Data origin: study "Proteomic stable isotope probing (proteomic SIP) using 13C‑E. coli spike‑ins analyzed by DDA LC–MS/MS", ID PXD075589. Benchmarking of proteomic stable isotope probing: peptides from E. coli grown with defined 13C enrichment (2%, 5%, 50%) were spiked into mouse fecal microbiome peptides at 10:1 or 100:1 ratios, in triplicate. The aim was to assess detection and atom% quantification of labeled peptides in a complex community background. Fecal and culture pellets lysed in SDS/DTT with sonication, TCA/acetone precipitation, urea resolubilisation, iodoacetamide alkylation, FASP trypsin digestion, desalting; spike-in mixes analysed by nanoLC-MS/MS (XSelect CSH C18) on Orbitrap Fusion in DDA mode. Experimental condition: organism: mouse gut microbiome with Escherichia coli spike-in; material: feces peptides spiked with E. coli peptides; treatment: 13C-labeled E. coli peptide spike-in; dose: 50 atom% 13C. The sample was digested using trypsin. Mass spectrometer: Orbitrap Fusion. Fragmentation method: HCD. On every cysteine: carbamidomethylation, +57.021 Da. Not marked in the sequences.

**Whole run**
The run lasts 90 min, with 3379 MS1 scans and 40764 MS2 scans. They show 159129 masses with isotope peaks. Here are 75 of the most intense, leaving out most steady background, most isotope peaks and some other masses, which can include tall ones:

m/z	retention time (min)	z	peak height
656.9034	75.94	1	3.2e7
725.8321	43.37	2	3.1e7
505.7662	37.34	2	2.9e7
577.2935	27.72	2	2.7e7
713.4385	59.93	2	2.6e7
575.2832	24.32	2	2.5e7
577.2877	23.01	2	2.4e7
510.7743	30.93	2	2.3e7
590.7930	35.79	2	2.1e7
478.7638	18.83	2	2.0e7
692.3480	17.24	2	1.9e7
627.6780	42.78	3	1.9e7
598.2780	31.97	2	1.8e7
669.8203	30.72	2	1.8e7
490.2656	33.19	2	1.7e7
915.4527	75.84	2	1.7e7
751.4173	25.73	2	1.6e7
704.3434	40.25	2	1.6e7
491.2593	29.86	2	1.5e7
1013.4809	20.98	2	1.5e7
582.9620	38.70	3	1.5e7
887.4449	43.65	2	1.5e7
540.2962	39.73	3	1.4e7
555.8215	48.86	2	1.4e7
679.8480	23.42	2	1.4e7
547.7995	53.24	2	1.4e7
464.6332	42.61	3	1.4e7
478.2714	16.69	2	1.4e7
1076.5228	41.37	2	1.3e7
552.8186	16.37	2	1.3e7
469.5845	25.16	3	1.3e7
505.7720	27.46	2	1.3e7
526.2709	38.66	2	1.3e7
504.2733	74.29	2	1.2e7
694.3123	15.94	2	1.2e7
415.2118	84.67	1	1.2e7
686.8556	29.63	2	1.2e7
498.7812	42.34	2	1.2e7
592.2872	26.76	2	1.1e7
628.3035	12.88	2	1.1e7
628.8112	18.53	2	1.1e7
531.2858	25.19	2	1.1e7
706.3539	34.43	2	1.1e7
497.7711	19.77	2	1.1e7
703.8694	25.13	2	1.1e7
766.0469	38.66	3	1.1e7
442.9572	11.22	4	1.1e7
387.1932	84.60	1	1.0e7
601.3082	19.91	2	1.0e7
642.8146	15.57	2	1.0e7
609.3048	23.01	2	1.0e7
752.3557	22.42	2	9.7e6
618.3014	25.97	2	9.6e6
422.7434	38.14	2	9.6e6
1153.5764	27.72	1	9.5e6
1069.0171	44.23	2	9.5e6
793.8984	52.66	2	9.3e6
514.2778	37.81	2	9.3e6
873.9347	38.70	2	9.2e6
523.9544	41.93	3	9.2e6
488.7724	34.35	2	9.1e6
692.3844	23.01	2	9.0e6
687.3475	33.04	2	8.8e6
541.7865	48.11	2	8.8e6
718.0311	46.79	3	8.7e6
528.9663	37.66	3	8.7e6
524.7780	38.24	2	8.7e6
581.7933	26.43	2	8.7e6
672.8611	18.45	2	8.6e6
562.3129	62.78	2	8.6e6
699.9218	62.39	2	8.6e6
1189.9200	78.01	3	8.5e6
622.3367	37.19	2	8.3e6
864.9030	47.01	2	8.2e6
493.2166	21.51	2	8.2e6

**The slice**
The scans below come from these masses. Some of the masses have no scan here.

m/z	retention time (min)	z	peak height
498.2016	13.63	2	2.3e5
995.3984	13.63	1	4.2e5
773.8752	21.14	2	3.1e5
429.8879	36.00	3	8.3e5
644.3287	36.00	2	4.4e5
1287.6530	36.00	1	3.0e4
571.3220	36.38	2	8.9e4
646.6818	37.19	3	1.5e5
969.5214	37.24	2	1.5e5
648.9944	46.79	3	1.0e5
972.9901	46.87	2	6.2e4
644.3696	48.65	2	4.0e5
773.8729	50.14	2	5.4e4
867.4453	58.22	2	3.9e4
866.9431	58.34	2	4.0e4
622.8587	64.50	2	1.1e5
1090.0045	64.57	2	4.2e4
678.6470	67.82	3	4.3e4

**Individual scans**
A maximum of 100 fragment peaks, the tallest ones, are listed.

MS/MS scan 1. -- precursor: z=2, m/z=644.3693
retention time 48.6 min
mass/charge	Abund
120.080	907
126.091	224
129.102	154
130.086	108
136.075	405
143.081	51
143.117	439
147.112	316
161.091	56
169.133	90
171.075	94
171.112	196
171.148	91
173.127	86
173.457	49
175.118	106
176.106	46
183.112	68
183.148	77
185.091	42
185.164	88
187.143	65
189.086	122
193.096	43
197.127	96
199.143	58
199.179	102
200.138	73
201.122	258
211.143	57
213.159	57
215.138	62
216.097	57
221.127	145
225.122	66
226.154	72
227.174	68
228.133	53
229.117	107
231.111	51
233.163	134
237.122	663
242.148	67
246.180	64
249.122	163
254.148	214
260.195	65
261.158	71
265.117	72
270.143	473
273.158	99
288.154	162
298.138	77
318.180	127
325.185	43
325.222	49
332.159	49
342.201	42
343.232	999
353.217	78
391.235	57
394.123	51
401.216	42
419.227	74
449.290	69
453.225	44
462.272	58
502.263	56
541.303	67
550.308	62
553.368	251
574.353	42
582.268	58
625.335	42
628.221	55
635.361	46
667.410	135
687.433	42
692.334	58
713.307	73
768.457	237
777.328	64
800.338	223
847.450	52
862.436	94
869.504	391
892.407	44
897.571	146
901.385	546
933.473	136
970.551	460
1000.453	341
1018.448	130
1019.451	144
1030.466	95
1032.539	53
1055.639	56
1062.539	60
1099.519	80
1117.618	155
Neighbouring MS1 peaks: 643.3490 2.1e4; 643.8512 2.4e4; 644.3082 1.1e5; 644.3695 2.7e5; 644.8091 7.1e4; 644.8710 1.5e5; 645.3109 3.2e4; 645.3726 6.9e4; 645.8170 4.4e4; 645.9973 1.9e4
Shortlist: {"GLFTTTNPIPVK": 0.99}
Peaks accounted for: F immonium at 120.08, y(1)-H2O at 129.10, y(1)-NH3 at 130.09, a(2) at 143.12, y(1) at 147.11, b(2) at 171.11, y(2) at 246.18, b(3) at 318.18, int. NPI at 325.19, y(3)-H2O at 325.22, y(3) at 343.23, a(4) at 391.24, b(4)-H2O at 401.22, b(4) at 419.23, b(5)-H2O at 502.26, y(10)-H2O++ at 550.31, y(5) at 553.37, precursor-H2O++ at 635.36, y(6) at 667.41, y(7) at 768.46, y(8) at 869.50, y(9) at 970.55, y(10) at 1117.62

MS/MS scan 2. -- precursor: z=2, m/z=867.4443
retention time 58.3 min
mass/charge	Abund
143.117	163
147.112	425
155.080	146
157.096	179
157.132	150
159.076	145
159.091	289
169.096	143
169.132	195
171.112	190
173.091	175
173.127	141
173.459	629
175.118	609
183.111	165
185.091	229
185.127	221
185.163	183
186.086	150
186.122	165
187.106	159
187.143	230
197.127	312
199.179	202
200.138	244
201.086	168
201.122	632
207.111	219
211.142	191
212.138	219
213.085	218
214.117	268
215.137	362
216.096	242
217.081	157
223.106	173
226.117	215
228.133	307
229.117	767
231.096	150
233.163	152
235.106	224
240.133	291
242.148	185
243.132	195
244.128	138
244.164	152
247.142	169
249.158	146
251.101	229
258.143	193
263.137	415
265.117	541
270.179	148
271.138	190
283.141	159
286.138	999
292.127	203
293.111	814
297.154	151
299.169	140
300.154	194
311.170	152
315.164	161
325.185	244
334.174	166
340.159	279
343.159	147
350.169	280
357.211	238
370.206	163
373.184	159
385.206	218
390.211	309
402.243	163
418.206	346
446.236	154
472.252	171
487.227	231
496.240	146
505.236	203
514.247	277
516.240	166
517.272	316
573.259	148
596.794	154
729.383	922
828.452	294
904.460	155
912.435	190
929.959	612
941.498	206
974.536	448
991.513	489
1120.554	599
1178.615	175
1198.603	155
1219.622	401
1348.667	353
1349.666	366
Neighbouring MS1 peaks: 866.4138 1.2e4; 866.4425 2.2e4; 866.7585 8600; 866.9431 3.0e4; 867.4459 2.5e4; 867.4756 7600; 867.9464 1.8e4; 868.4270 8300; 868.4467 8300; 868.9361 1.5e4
Shortlist: {"DLGVEVEYVPVEAASR as its M+1 isotope": 0.99}
Peaks accounted for: y(1) at 175.12, a(2) at 201.12, b(2) at 229.12, a(3) at 258.14, int. LGV at 270.18, b(3) at 286.14, int. VEA at 300.15, a(4) at 357.21, b(4) at 385.21, b(5)-H2O at 496.24, b(5) at 514.25, y(5)-NH3 at 516.24, y(7) at 729.38, y(8) at 828.45, y(9) at 991.51, y(10) at 1120.55, y(11) at 1219.62, y(12) at 1348.67, y(12) iso1 at 1349.67

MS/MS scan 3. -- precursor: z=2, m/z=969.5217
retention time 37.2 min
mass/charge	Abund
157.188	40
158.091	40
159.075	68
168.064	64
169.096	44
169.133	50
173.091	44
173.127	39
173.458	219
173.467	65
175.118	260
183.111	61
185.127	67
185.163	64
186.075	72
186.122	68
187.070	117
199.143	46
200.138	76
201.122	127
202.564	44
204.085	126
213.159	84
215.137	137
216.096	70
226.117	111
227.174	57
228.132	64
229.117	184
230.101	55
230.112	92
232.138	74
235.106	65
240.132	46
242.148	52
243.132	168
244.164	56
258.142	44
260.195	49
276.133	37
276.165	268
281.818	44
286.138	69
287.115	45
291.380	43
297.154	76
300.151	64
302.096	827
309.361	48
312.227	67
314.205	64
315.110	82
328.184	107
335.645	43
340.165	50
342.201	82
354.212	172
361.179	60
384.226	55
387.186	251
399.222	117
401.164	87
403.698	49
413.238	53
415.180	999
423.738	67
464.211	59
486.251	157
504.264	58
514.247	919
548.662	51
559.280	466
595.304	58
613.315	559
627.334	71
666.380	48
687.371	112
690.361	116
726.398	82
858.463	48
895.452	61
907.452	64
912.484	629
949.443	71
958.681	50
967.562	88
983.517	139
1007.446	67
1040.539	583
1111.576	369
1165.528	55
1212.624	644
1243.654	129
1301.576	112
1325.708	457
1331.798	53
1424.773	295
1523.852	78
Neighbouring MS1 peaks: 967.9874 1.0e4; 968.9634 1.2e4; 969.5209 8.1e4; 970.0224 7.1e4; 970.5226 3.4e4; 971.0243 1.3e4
Shortlist: {"DADLVVITAGAPQKPGETR": 0.99}
Peaks accounted for: y(1)-NH3 at 158.09, a(2) at 159.08, int. AP at 169.10, int. TA at 173.09, y(1) at 175.12, int. LV-CO at 185.16, b(2) at 187.07, int. VV at 199.14, int. DL-CO at 201.12, int. LV at 213.16, int. IT at 215.14, int. PQ at 226.12, int. DL at 229.12, int. TAG at 230.11, y(2) at 276.17, int. APQ at 297.15, int. ADL at 300.15, b(3) at 302.10, int. LVV at 312.23, int. VIT at 314.21, int. DLV at 328.18, int. PQK at 354.21, a(4) at 387.19, int. ADLV at 399.22, b(4) at 415.18, a(5) at 486.25, b(5) at 514.25, y(5) at 559.28, b(6)-H2O at 595.30, b(6) at 613.32, y(6) at 687.37, b(7) at 726.40, y(8)-NH3 at 895.45, y(8) at 912.48, y(9) at 983.52, y(10) at 1040.54, y(11) at 1111.58, y(12) at 1212.62, y(13) at 1325.71, y(14) at 1424.77, y(15) at 1523.85

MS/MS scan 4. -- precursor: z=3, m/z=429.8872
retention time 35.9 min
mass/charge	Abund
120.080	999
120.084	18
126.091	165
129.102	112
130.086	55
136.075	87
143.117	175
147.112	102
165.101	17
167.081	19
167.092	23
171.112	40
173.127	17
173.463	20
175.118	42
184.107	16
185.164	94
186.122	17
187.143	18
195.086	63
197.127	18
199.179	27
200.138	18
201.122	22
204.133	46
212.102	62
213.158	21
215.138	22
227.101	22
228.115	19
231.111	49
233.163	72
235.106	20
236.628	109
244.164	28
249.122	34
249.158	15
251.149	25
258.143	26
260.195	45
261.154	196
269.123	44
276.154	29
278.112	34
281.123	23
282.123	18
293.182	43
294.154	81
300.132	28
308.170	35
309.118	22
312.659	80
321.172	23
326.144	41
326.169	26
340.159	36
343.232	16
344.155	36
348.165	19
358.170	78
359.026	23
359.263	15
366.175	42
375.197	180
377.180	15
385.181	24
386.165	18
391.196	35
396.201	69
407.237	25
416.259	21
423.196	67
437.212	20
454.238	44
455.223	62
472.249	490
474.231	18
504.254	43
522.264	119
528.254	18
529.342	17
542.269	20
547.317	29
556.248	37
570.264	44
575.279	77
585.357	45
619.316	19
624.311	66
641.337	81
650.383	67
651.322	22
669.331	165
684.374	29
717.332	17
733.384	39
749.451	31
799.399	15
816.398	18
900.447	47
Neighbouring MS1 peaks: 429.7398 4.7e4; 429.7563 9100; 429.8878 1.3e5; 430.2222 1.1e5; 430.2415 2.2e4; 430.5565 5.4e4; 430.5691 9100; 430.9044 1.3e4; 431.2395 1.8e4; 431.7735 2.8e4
Shortlist: {"VGHLDFFPNGGK": 0.99}
Peaks accounted for: F immonium at 120.08, a(2) at 129.10, y(1)-NH3 at 130.09, y(1) at 147.11, int. GH-CO at 167.09, int. PN-CO at 184.11, y(2)-H2O at 186.12, int. GH at 195.09, y(2) at 204.13, int. PN at 212.10, y(5)-NH3++ at 228.12, y(5)++ at 236.63, int. HL at 251.15, y(3) at 261.15, int. PNG at 269.12, b(3) at 294.15, int. GHL at 308.17, int. PNGG at 326.14, y(4)-NH3 at 358.17, int. HLD at 366.18, y(4) at 375.20, b(4) at 407.24, int. GHLD at 423.20, y(5)-NH3 at 455.22, y(5) at 472.25, b(5)-H2O at 504.25, b(5) at 522.26, y(6) at 619.32, a(6) at 641.34, b(6)-H2O at 651.32, b(6) at 669.33, b(7) at 816.40

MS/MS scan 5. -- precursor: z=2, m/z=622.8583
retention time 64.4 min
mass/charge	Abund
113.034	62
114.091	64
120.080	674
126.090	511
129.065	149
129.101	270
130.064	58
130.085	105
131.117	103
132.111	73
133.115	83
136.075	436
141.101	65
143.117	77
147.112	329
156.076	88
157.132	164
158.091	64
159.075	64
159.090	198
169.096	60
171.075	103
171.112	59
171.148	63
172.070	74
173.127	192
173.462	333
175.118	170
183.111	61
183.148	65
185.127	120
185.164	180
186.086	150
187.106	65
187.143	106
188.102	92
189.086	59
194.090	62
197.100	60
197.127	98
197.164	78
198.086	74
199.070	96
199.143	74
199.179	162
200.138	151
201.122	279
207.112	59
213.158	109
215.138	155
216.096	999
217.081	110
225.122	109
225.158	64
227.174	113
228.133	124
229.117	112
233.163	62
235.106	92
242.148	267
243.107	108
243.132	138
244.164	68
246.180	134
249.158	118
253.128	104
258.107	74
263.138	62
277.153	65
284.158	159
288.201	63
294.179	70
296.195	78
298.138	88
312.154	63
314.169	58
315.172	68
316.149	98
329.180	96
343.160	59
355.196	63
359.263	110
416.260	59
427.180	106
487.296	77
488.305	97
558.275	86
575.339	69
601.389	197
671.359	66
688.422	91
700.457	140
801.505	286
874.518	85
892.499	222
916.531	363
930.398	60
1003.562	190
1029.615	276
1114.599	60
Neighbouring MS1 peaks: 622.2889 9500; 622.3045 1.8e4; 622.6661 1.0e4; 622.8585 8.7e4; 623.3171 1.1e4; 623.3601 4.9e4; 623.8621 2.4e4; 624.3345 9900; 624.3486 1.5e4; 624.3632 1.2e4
Shortlist: {"TNLDTVLEIVK": 0.99}
Peaks accounted for: y(1)-H2O at 129.10, y(1)-NH3 at 130.09, y(1) at 147.11, a(2) at 188.10, b(2)-H2O at 198.09, b(2)-NH3 at 199.07, b(2) at 216.10, y(2) at 246.18, int. DTV-H2O at 298.14, b(3)-NH3 at 312.15, int. DTV at 316.15, b(3) at 329.18, int. NLD at 343.16, y(3) at 359.26, b(4)-NH3 at 427.18, y(4) at 488.31, y(5) at 601.39, y(6) at 700.46, y(7) at 801.51, y(8) at 916.53, y(9) at 1029.62

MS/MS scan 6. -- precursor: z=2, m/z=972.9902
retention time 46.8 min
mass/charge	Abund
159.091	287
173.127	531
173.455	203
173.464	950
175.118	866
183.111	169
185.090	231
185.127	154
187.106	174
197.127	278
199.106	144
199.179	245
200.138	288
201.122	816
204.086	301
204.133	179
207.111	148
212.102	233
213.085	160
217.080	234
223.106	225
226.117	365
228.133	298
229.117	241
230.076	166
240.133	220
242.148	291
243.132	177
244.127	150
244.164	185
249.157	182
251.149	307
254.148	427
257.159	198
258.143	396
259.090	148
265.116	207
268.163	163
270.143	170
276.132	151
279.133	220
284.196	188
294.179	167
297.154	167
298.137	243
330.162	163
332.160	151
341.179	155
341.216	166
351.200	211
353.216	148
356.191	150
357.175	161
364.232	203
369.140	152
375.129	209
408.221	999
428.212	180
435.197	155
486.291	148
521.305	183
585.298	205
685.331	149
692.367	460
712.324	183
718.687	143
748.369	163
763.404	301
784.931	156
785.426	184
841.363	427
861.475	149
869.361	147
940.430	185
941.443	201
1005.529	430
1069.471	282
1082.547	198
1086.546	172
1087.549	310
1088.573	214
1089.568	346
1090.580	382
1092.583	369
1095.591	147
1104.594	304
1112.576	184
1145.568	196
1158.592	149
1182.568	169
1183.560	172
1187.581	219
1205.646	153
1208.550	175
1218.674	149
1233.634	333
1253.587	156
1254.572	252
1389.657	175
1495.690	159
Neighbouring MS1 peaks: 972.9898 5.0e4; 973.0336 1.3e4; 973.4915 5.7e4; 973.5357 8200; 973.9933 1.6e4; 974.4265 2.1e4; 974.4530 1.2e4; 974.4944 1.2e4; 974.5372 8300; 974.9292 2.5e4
Shortlist: {"SITTDGHEVELAGNIGGFK": 0.99}
Peaks accounted for: a(2) at 173.13, b(2)-H2O at 183.11, b(2) at 201.12, int. IGG at 228.13, int. LAG at 242.15, y(2) at 294.18, y(3) at 351.20, int. LAGN at 356.19, y(4) at 408.22, y(5) at 521.31, y(7) at 692.37, b(7) at 712.32, y(8) at 763.40, b(8) at 841.36, b(9) at 940.43, y(10) at 1005.53, b(10) at 1069.47, y(11) at 1104.59, y(12) at 1233.63, b(12) at 1253.59

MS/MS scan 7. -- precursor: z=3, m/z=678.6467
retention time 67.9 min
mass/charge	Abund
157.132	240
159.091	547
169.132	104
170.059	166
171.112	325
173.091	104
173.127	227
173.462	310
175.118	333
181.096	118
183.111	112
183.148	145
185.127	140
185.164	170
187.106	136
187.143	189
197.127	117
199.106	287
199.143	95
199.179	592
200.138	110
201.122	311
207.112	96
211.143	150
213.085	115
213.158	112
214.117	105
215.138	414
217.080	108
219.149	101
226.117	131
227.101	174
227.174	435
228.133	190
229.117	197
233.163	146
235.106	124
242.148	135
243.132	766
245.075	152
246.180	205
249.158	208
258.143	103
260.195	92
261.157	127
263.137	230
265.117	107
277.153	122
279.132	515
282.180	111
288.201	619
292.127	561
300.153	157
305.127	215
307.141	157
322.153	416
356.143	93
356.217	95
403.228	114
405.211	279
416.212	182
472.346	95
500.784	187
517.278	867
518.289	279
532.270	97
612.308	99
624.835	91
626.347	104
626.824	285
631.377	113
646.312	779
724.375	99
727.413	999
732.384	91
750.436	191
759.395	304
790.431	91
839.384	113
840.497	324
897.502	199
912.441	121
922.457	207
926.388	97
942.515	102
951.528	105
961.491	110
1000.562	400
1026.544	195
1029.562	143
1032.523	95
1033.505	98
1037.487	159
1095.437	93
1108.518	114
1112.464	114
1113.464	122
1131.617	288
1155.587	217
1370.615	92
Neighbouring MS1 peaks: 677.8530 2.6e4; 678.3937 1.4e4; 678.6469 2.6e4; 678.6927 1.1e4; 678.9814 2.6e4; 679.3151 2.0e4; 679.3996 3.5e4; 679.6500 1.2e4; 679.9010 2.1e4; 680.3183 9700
Shortlist: {"WYADKDFADYLNEDLR": 0.99}
Peaks accounted for: W immonium at 159.09, y(1) at 175.12, y(2) at 288.20, a(2) at 322.15, y(3) at 403.23, y(4) at 532.27, y(5) at 646.31, y(6) at 759.40, y(7) at 922.46, y(8) at 1037.49, b(9)-NH3 at 1095.44, y(9) at 1108.52, b(9) at 1112.46, b(9) iso1 at 1113.46, y(11) at 1370.62

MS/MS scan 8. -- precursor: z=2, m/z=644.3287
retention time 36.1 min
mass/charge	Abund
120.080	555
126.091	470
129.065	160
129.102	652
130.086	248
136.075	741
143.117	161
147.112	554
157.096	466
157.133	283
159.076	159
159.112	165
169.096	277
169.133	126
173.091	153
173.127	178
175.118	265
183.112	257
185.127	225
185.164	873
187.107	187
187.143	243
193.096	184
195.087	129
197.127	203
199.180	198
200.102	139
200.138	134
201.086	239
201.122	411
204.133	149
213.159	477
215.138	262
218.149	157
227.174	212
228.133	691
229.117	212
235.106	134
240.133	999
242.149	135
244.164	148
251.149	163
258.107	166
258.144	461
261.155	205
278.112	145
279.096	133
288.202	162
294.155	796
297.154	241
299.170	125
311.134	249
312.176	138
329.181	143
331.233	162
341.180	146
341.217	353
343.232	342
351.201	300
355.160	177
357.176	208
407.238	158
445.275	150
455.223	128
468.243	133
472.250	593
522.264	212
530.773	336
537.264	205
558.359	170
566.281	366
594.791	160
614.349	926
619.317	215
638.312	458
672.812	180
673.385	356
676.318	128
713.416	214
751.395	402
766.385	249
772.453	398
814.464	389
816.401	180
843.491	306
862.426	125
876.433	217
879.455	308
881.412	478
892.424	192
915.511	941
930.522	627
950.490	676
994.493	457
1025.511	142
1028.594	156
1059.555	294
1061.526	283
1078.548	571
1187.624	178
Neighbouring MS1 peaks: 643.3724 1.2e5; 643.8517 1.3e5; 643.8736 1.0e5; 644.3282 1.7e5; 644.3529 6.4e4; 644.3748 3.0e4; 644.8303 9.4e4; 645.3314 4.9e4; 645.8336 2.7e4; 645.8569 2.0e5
The same neutral mass as scan 4, at another charge and at about the same time. The peaks in common include that scan's b(4), b(5), b(7), y(1), y(2), y(3), y(5) and y(6).
Shortlist: {"VGHLDFFPNGGK": 0.99}
Peaks accounted for: F immonium at 120.08, a(2) at 129.10, y(1)-NH3 at 130.09, y(1) at 147.11, b(2) at 157.10, y(2)-NH3 at 187.11, y(2) at 204.13, y(3) at 261.16, b(3) at 294.16, b(4) at 407.24, y(5)-NH3 at 455.22, y(5) at 472.25, b(5) at 522.26, y(10)++ at 566.28, y(11)++ at 594.79, y(6) at 619.32, y(7) at 766.39, b(7) at 816.40, y(8) at 881.41, y(9) at 994.49

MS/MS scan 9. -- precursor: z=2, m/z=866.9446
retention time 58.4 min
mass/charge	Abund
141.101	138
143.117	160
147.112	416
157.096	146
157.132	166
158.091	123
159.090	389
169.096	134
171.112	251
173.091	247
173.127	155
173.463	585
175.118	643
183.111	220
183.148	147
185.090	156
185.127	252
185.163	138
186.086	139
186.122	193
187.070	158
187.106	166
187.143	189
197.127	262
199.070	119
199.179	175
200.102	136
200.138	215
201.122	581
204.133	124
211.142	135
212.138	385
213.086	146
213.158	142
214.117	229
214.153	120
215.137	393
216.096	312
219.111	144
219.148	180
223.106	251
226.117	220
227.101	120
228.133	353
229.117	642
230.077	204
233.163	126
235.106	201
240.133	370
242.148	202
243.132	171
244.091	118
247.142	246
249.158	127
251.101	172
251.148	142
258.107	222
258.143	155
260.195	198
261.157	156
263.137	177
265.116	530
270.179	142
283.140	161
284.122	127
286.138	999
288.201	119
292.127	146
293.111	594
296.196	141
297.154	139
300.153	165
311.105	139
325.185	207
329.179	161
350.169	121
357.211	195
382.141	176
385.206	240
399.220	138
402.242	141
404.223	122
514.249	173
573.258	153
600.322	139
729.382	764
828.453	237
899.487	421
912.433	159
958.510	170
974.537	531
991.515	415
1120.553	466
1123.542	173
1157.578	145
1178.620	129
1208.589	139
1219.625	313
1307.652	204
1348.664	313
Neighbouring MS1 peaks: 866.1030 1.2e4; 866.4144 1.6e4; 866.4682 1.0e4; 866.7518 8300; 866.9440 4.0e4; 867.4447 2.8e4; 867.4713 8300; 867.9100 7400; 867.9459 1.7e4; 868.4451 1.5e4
Shortlist: {"DLGVEVEYVPVEAASR": 0.99}
Peaks accounted for: y(1)-NH3 at 158.09, y(1) at 175.12, a(2) at 201.12, b(2) at 229.12, a(3) at 258.14, int. LGV at 270.18, b(3) at 286.14, int. VPV at 296.20, int. VEA at 300.15, a(4) at 357.21, b(4) at 385.21, int. LGVE at 399.22, y(4) at 404.22, b(5) at 514.25, y(7) at 729.38, y(8) at 828.45, y(9) at 991.52, y(10) at 1120.55, y(11) at 1219.63, y(12) at 1348.66

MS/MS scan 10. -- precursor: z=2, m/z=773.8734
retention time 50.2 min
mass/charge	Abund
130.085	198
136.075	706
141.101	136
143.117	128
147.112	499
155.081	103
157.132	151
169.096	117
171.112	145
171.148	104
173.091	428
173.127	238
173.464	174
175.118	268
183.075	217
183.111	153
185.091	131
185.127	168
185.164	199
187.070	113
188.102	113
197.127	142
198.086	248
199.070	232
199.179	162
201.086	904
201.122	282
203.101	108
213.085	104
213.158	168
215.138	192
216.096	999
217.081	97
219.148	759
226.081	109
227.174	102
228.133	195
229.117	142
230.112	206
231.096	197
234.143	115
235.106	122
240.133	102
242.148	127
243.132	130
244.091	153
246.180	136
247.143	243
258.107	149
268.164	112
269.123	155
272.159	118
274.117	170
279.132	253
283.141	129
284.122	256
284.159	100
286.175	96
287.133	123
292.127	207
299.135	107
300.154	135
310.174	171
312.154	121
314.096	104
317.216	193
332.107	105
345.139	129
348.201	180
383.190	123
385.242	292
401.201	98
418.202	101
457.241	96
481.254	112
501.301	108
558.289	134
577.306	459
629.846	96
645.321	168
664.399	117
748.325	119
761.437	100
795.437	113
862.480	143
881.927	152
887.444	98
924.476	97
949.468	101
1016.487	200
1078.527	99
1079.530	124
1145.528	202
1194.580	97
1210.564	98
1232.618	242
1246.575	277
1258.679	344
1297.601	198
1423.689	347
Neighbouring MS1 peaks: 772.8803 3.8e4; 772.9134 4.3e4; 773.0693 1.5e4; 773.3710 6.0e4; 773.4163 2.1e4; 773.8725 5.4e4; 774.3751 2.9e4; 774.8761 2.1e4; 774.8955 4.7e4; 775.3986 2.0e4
Shortlist: {"AEVTEEELSTFYK as its M+1 isotope": 0.99}
Peaks accounted for: y(1)-NH3 at 130.09, Y immonium at 136.08, y(1) at 147.11, a(2) at 173.09, b(2)-H2O at 183.08, b(2) at 201.09, a(3) at 272.16, b(3) at 300.15, y(2) at 310.17, b(4)-H2O at 383.19, b(4) at 401.20, y(3) at 457.24, y(4) at 558.29, y(5) at 645.32, y(7) at 887.44, y(8) at 1016.49, y(9) at 1145.53, y(10) at 1246.58

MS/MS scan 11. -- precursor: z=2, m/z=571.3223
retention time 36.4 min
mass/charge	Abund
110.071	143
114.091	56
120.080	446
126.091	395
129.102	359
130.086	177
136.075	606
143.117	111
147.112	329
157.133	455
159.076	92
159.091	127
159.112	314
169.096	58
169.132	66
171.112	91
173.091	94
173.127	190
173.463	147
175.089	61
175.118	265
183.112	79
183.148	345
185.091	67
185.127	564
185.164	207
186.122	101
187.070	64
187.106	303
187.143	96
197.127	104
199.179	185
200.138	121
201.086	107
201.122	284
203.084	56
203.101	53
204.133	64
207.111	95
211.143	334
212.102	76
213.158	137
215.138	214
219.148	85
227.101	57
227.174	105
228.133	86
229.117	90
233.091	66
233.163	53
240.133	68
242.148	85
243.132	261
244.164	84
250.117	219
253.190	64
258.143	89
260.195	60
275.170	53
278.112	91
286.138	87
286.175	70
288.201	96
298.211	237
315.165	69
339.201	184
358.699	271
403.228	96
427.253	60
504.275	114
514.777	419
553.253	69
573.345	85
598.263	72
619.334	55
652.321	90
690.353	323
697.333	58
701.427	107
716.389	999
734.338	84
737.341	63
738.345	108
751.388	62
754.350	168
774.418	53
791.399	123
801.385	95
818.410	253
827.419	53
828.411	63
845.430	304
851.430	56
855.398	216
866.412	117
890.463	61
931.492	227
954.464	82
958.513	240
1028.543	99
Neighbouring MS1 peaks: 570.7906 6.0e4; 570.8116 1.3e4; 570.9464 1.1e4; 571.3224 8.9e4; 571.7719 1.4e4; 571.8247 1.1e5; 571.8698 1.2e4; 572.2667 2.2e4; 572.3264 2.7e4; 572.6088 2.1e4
Shortlist: {"LPLQWTAGQK": 0.99}
Peaks accounted for: y(1)-H2O at 129.10, y(1)-NH3 at 130.09, y(1) at 147.11, W immonium at 159.09, a(2) at 183.15, b(2) at 211.14, y(2)-NH3 at 258.14, y(2) at 275.17, y(3)-NH3 at 315.17, y(4) at 403.23, y(5) at 504.28, y(9)++ at 514.78, y(6) at 690.35, y(7)-NH3 at 801.39, y(7) at 818.41, y(8) at 931.49, y(9) at 1028.54

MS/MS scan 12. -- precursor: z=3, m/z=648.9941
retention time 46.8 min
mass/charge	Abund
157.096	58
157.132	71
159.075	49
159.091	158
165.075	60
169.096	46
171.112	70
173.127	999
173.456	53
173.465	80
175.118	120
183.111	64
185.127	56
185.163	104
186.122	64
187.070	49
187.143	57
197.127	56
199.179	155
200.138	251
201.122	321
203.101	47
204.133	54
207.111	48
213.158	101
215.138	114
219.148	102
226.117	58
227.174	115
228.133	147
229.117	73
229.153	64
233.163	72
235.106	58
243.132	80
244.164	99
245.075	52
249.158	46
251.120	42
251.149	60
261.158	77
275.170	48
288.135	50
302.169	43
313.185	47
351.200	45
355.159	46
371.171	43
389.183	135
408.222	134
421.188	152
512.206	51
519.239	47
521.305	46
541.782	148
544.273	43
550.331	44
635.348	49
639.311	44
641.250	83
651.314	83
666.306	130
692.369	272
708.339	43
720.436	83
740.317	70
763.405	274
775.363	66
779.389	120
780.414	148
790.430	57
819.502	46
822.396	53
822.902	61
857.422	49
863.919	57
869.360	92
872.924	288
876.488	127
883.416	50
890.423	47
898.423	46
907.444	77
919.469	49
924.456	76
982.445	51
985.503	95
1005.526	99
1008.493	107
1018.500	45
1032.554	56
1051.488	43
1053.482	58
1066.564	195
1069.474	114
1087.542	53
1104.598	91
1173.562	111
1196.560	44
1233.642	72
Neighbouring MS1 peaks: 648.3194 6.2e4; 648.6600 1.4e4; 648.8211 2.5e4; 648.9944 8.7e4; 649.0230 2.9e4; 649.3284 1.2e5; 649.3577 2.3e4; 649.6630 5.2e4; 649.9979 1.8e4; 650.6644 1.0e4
The same neutral mass as scan 6, at another charge and at about the same time. The peaks in common include scan 6's y(3), y(4), y(5), y(7), y(8), y(10), y(11) and y(12).
Shortlist: {"SITTDGHEVELAGNIGGFK": 0.99}
Peaks accounted for: a(2) at 173.13, b(2)-H2O at 183.11, b(2) at 201.12, int. IGG at 228.13, y(5)++ at 261.16, b(3) at 302.17, y(3) at 351.20, y(4) at 408.22, b(8)++ at 421.19, y(5) at 521.31, y(6) at 635.35, y(7) at 692.37, y(8) at 763.41, y(16)++ at 822.40, y(16)++ iso1 at 822.90, y(17)-H2O++ at 863.92, y(17)++ at 872.92, y(9) at 876.49, y(10) at 1005.53, b(10) at 1069.47, y(11) at 1104.60, y(12) at 1233.64

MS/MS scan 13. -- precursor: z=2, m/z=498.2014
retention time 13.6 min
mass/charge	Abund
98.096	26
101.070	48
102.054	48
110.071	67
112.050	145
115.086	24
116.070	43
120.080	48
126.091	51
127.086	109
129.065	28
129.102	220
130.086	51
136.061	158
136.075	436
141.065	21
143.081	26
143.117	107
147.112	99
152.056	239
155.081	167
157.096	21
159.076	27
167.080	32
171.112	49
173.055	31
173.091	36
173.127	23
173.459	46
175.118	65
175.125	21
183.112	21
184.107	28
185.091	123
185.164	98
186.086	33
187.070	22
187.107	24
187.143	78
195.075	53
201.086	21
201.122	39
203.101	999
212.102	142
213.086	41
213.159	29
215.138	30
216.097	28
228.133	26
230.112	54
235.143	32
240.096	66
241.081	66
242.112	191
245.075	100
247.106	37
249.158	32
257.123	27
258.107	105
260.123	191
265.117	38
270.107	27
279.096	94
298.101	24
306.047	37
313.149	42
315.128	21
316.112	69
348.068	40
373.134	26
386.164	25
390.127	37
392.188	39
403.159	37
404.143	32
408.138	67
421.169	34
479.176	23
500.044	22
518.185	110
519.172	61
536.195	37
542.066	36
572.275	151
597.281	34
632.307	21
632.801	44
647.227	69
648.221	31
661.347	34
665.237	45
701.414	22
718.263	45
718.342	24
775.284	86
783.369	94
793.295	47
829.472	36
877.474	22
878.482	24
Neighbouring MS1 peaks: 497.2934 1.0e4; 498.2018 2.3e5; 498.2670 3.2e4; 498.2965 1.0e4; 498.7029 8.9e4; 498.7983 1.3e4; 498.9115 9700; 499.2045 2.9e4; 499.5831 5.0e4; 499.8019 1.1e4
Shortlist: {"QEYDEAGPS": 0.99}
Peaks accounted for: a(1) at 101.07, E immonium at 102.05, int. GP-CO at 127.09, int. AG at 129.07, Y immonium at 136.08, int. GP at 155.08, int. EA-CO at 173.09, y(2)-H2O at 185.09, int. EA at 201.09, y(2) at 203.10, a(2) at 230.11, b(2)-H2O at 240.10, b(2)-NH3 at 241.08, y(3)-H2O at 242.11, int. DE at 245.08, b(2) at 258.11, y(3) at 260.12, int. YD at 279.10, int. DEA-H2O at 298.10, y(4)-H2O at 313.15, int. DEA at 316.11, int. DEAG at 373.13, int. EYD-H2O at 390.13, b(3)-H2O at 403.16, b(3)-NH3 at 404.14, int. EYD at 408.14, b(3) at 421.17, int. YDEA at 479.18, b(4)-H2O at 518.19, b(4)-NH3 at 519.17, b(4) at 536.20, b(5)-H2O at 647.23, b(5) at 665.24, b(6)-H2O at 718.26, b(7)-H2O at 775.28, b(7) at 793.30

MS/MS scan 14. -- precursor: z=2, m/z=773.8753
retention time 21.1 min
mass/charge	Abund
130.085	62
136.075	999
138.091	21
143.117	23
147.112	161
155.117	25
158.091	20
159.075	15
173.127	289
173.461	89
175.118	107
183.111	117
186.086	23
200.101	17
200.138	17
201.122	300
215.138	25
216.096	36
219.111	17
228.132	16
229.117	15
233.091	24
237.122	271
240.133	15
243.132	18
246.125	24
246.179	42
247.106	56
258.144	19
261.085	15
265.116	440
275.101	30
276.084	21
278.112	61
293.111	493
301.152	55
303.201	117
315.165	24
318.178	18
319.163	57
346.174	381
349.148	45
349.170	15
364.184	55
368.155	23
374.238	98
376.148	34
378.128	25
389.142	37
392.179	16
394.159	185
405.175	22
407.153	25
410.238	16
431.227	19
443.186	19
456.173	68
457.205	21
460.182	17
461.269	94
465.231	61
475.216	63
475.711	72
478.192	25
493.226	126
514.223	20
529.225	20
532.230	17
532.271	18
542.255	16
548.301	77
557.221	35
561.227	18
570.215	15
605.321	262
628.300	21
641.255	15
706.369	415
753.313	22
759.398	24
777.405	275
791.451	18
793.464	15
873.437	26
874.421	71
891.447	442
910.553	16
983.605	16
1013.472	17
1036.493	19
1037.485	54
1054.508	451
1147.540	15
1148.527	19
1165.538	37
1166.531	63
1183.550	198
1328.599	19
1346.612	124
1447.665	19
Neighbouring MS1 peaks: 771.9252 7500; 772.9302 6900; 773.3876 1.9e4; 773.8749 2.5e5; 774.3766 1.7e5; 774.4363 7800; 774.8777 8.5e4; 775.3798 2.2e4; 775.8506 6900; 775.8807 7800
Shortlist: {"VTYEYNATGSSAGVK": 0.99}
Peaks accounted for: y(1)-NH3 at 130.09, Y immonium at 136.08, y(1) at 147.11, int. NA-CO at 158.09, int. TG at 159.08, a(2) at 173.13, b(2)-H2O at 183.11, int. NA at 186.09, b(2) at 201.12, int. SAG at 216.10, int. AGV at 228.13, int. TY-CO at 237.12, y(2) at 246.18, int. TY-H2O at 247.11, int. TY at 265.12, int. YE-H2O at 275.10, int. YN at 278.11, int. YE at 293.11, y(3) at 303.20, int. SAGV at 315.17, b(3)-H2O at 346.17, int. YNA at 349.15, b(3) at 364.18, y(4) at 374.24, int. TYE-H2O at 376.15, int. EYN-H2O at 389.14, int. TYE at 394.16, int. EYN at 407.15, int. YEY at 456.17, y(5) at 461.27, a(4) at 465.23, b(4)-H2O at 475.22, int. EYNA at 478.19, b(4) at 493.23, y(6) at 548.30, int. TYEY at 557.22, int. YEYN at 570.22, y(7) at 605.32, y(8) at 706.37, y(9)-H2O at 759.40, y(9) at 777.41, y(10)-H2O at 873.44, y(10)-NH3 at 874.42, y(10) at 891.45, y(11)-H2O at 1036.49, y(11)-NH3 at 1037.49, y(11) at 1054.51, y(12)-H2O at 1165.54, y(12)-NH3 at 1166.53, y(12) at 1183.55, y(13)-H2O at 1328.60, y(13) at 1346.61, y(14) at 1447.67

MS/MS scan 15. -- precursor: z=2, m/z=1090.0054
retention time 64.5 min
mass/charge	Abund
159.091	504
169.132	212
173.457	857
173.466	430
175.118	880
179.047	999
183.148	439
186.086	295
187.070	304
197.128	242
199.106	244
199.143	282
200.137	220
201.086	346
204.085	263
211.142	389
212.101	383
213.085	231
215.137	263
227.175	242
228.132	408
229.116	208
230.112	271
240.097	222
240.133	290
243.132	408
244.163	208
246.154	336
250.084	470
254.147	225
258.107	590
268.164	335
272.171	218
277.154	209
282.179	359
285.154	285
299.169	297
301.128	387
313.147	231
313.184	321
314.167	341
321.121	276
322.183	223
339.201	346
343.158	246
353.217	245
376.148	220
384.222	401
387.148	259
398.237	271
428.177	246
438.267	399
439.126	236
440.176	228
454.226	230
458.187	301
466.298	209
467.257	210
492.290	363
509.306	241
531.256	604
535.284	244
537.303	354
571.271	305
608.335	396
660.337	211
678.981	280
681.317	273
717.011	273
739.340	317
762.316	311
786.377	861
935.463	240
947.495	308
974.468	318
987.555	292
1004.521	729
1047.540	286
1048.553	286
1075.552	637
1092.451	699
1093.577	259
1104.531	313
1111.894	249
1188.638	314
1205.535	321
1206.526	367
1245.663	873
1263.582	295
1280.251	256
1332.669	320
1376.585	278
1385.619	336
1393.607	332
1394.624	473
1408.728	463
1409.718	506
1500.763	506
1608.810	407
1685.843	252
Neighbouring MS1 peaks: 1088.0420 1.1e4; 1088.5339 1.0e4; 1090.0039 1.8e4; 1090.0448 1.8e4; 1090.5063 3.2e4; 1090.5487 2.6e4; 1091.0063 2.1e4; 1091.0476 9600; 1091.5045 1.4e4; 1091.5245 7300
Shortlist: {"YHGEQFCGLLTSPTGPLAAC": 0.90}
Peaks accounted for: y(1) at 179.05, y(2) at 250.08, b(2) at 301.13, y(3) at 321.12, y(5) at 531.26, b(6) at 762.32, y(8) at 786.38, b(9) at 1092.45, b(10) at 1205.54, b(12)-NH3 at 1376.59, b(12) at 1393.61

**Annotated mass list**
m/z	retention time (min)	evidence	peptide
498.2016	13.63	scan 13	QEYDEAGPS
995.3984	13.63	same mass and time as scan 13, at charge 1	QEYDEAGPS
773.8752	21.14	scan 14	VTYEYNATGSSAGVK
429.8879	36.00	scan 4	VGHLDFFPNGGK
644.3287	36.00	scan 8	VGHLDFFPNGGK
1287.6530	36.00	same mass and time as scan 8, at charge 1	VGHLDFFPNGGK
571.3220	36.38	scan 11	LPLQWTAGQK
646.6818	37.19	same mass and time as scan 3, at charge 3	DADLVVITAGAPQKPGETR
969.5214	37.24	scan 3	DADLVVITAGAPQKPGETR
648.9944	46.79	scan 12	SITTDGHEVELAGNIGGFK
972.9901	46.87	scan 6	SITTDGHEVELAGNIGGFK
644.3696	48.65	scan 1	GLFTTTNPIPVK
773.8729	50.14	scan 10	AEVTEEELSTFYK as its M+1 isotope
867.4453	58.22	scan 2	DLGVEVEYVPVEAASR as its M+1 isotope
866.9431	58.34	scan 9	DLGVEVEYVPVEAASR
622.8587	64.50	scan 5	TNLDTVLEIVK
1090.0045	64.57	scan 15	YHGEQFCGLLTSPTGPLAAC
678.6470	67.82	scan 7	WYADKDFADYLNEDLR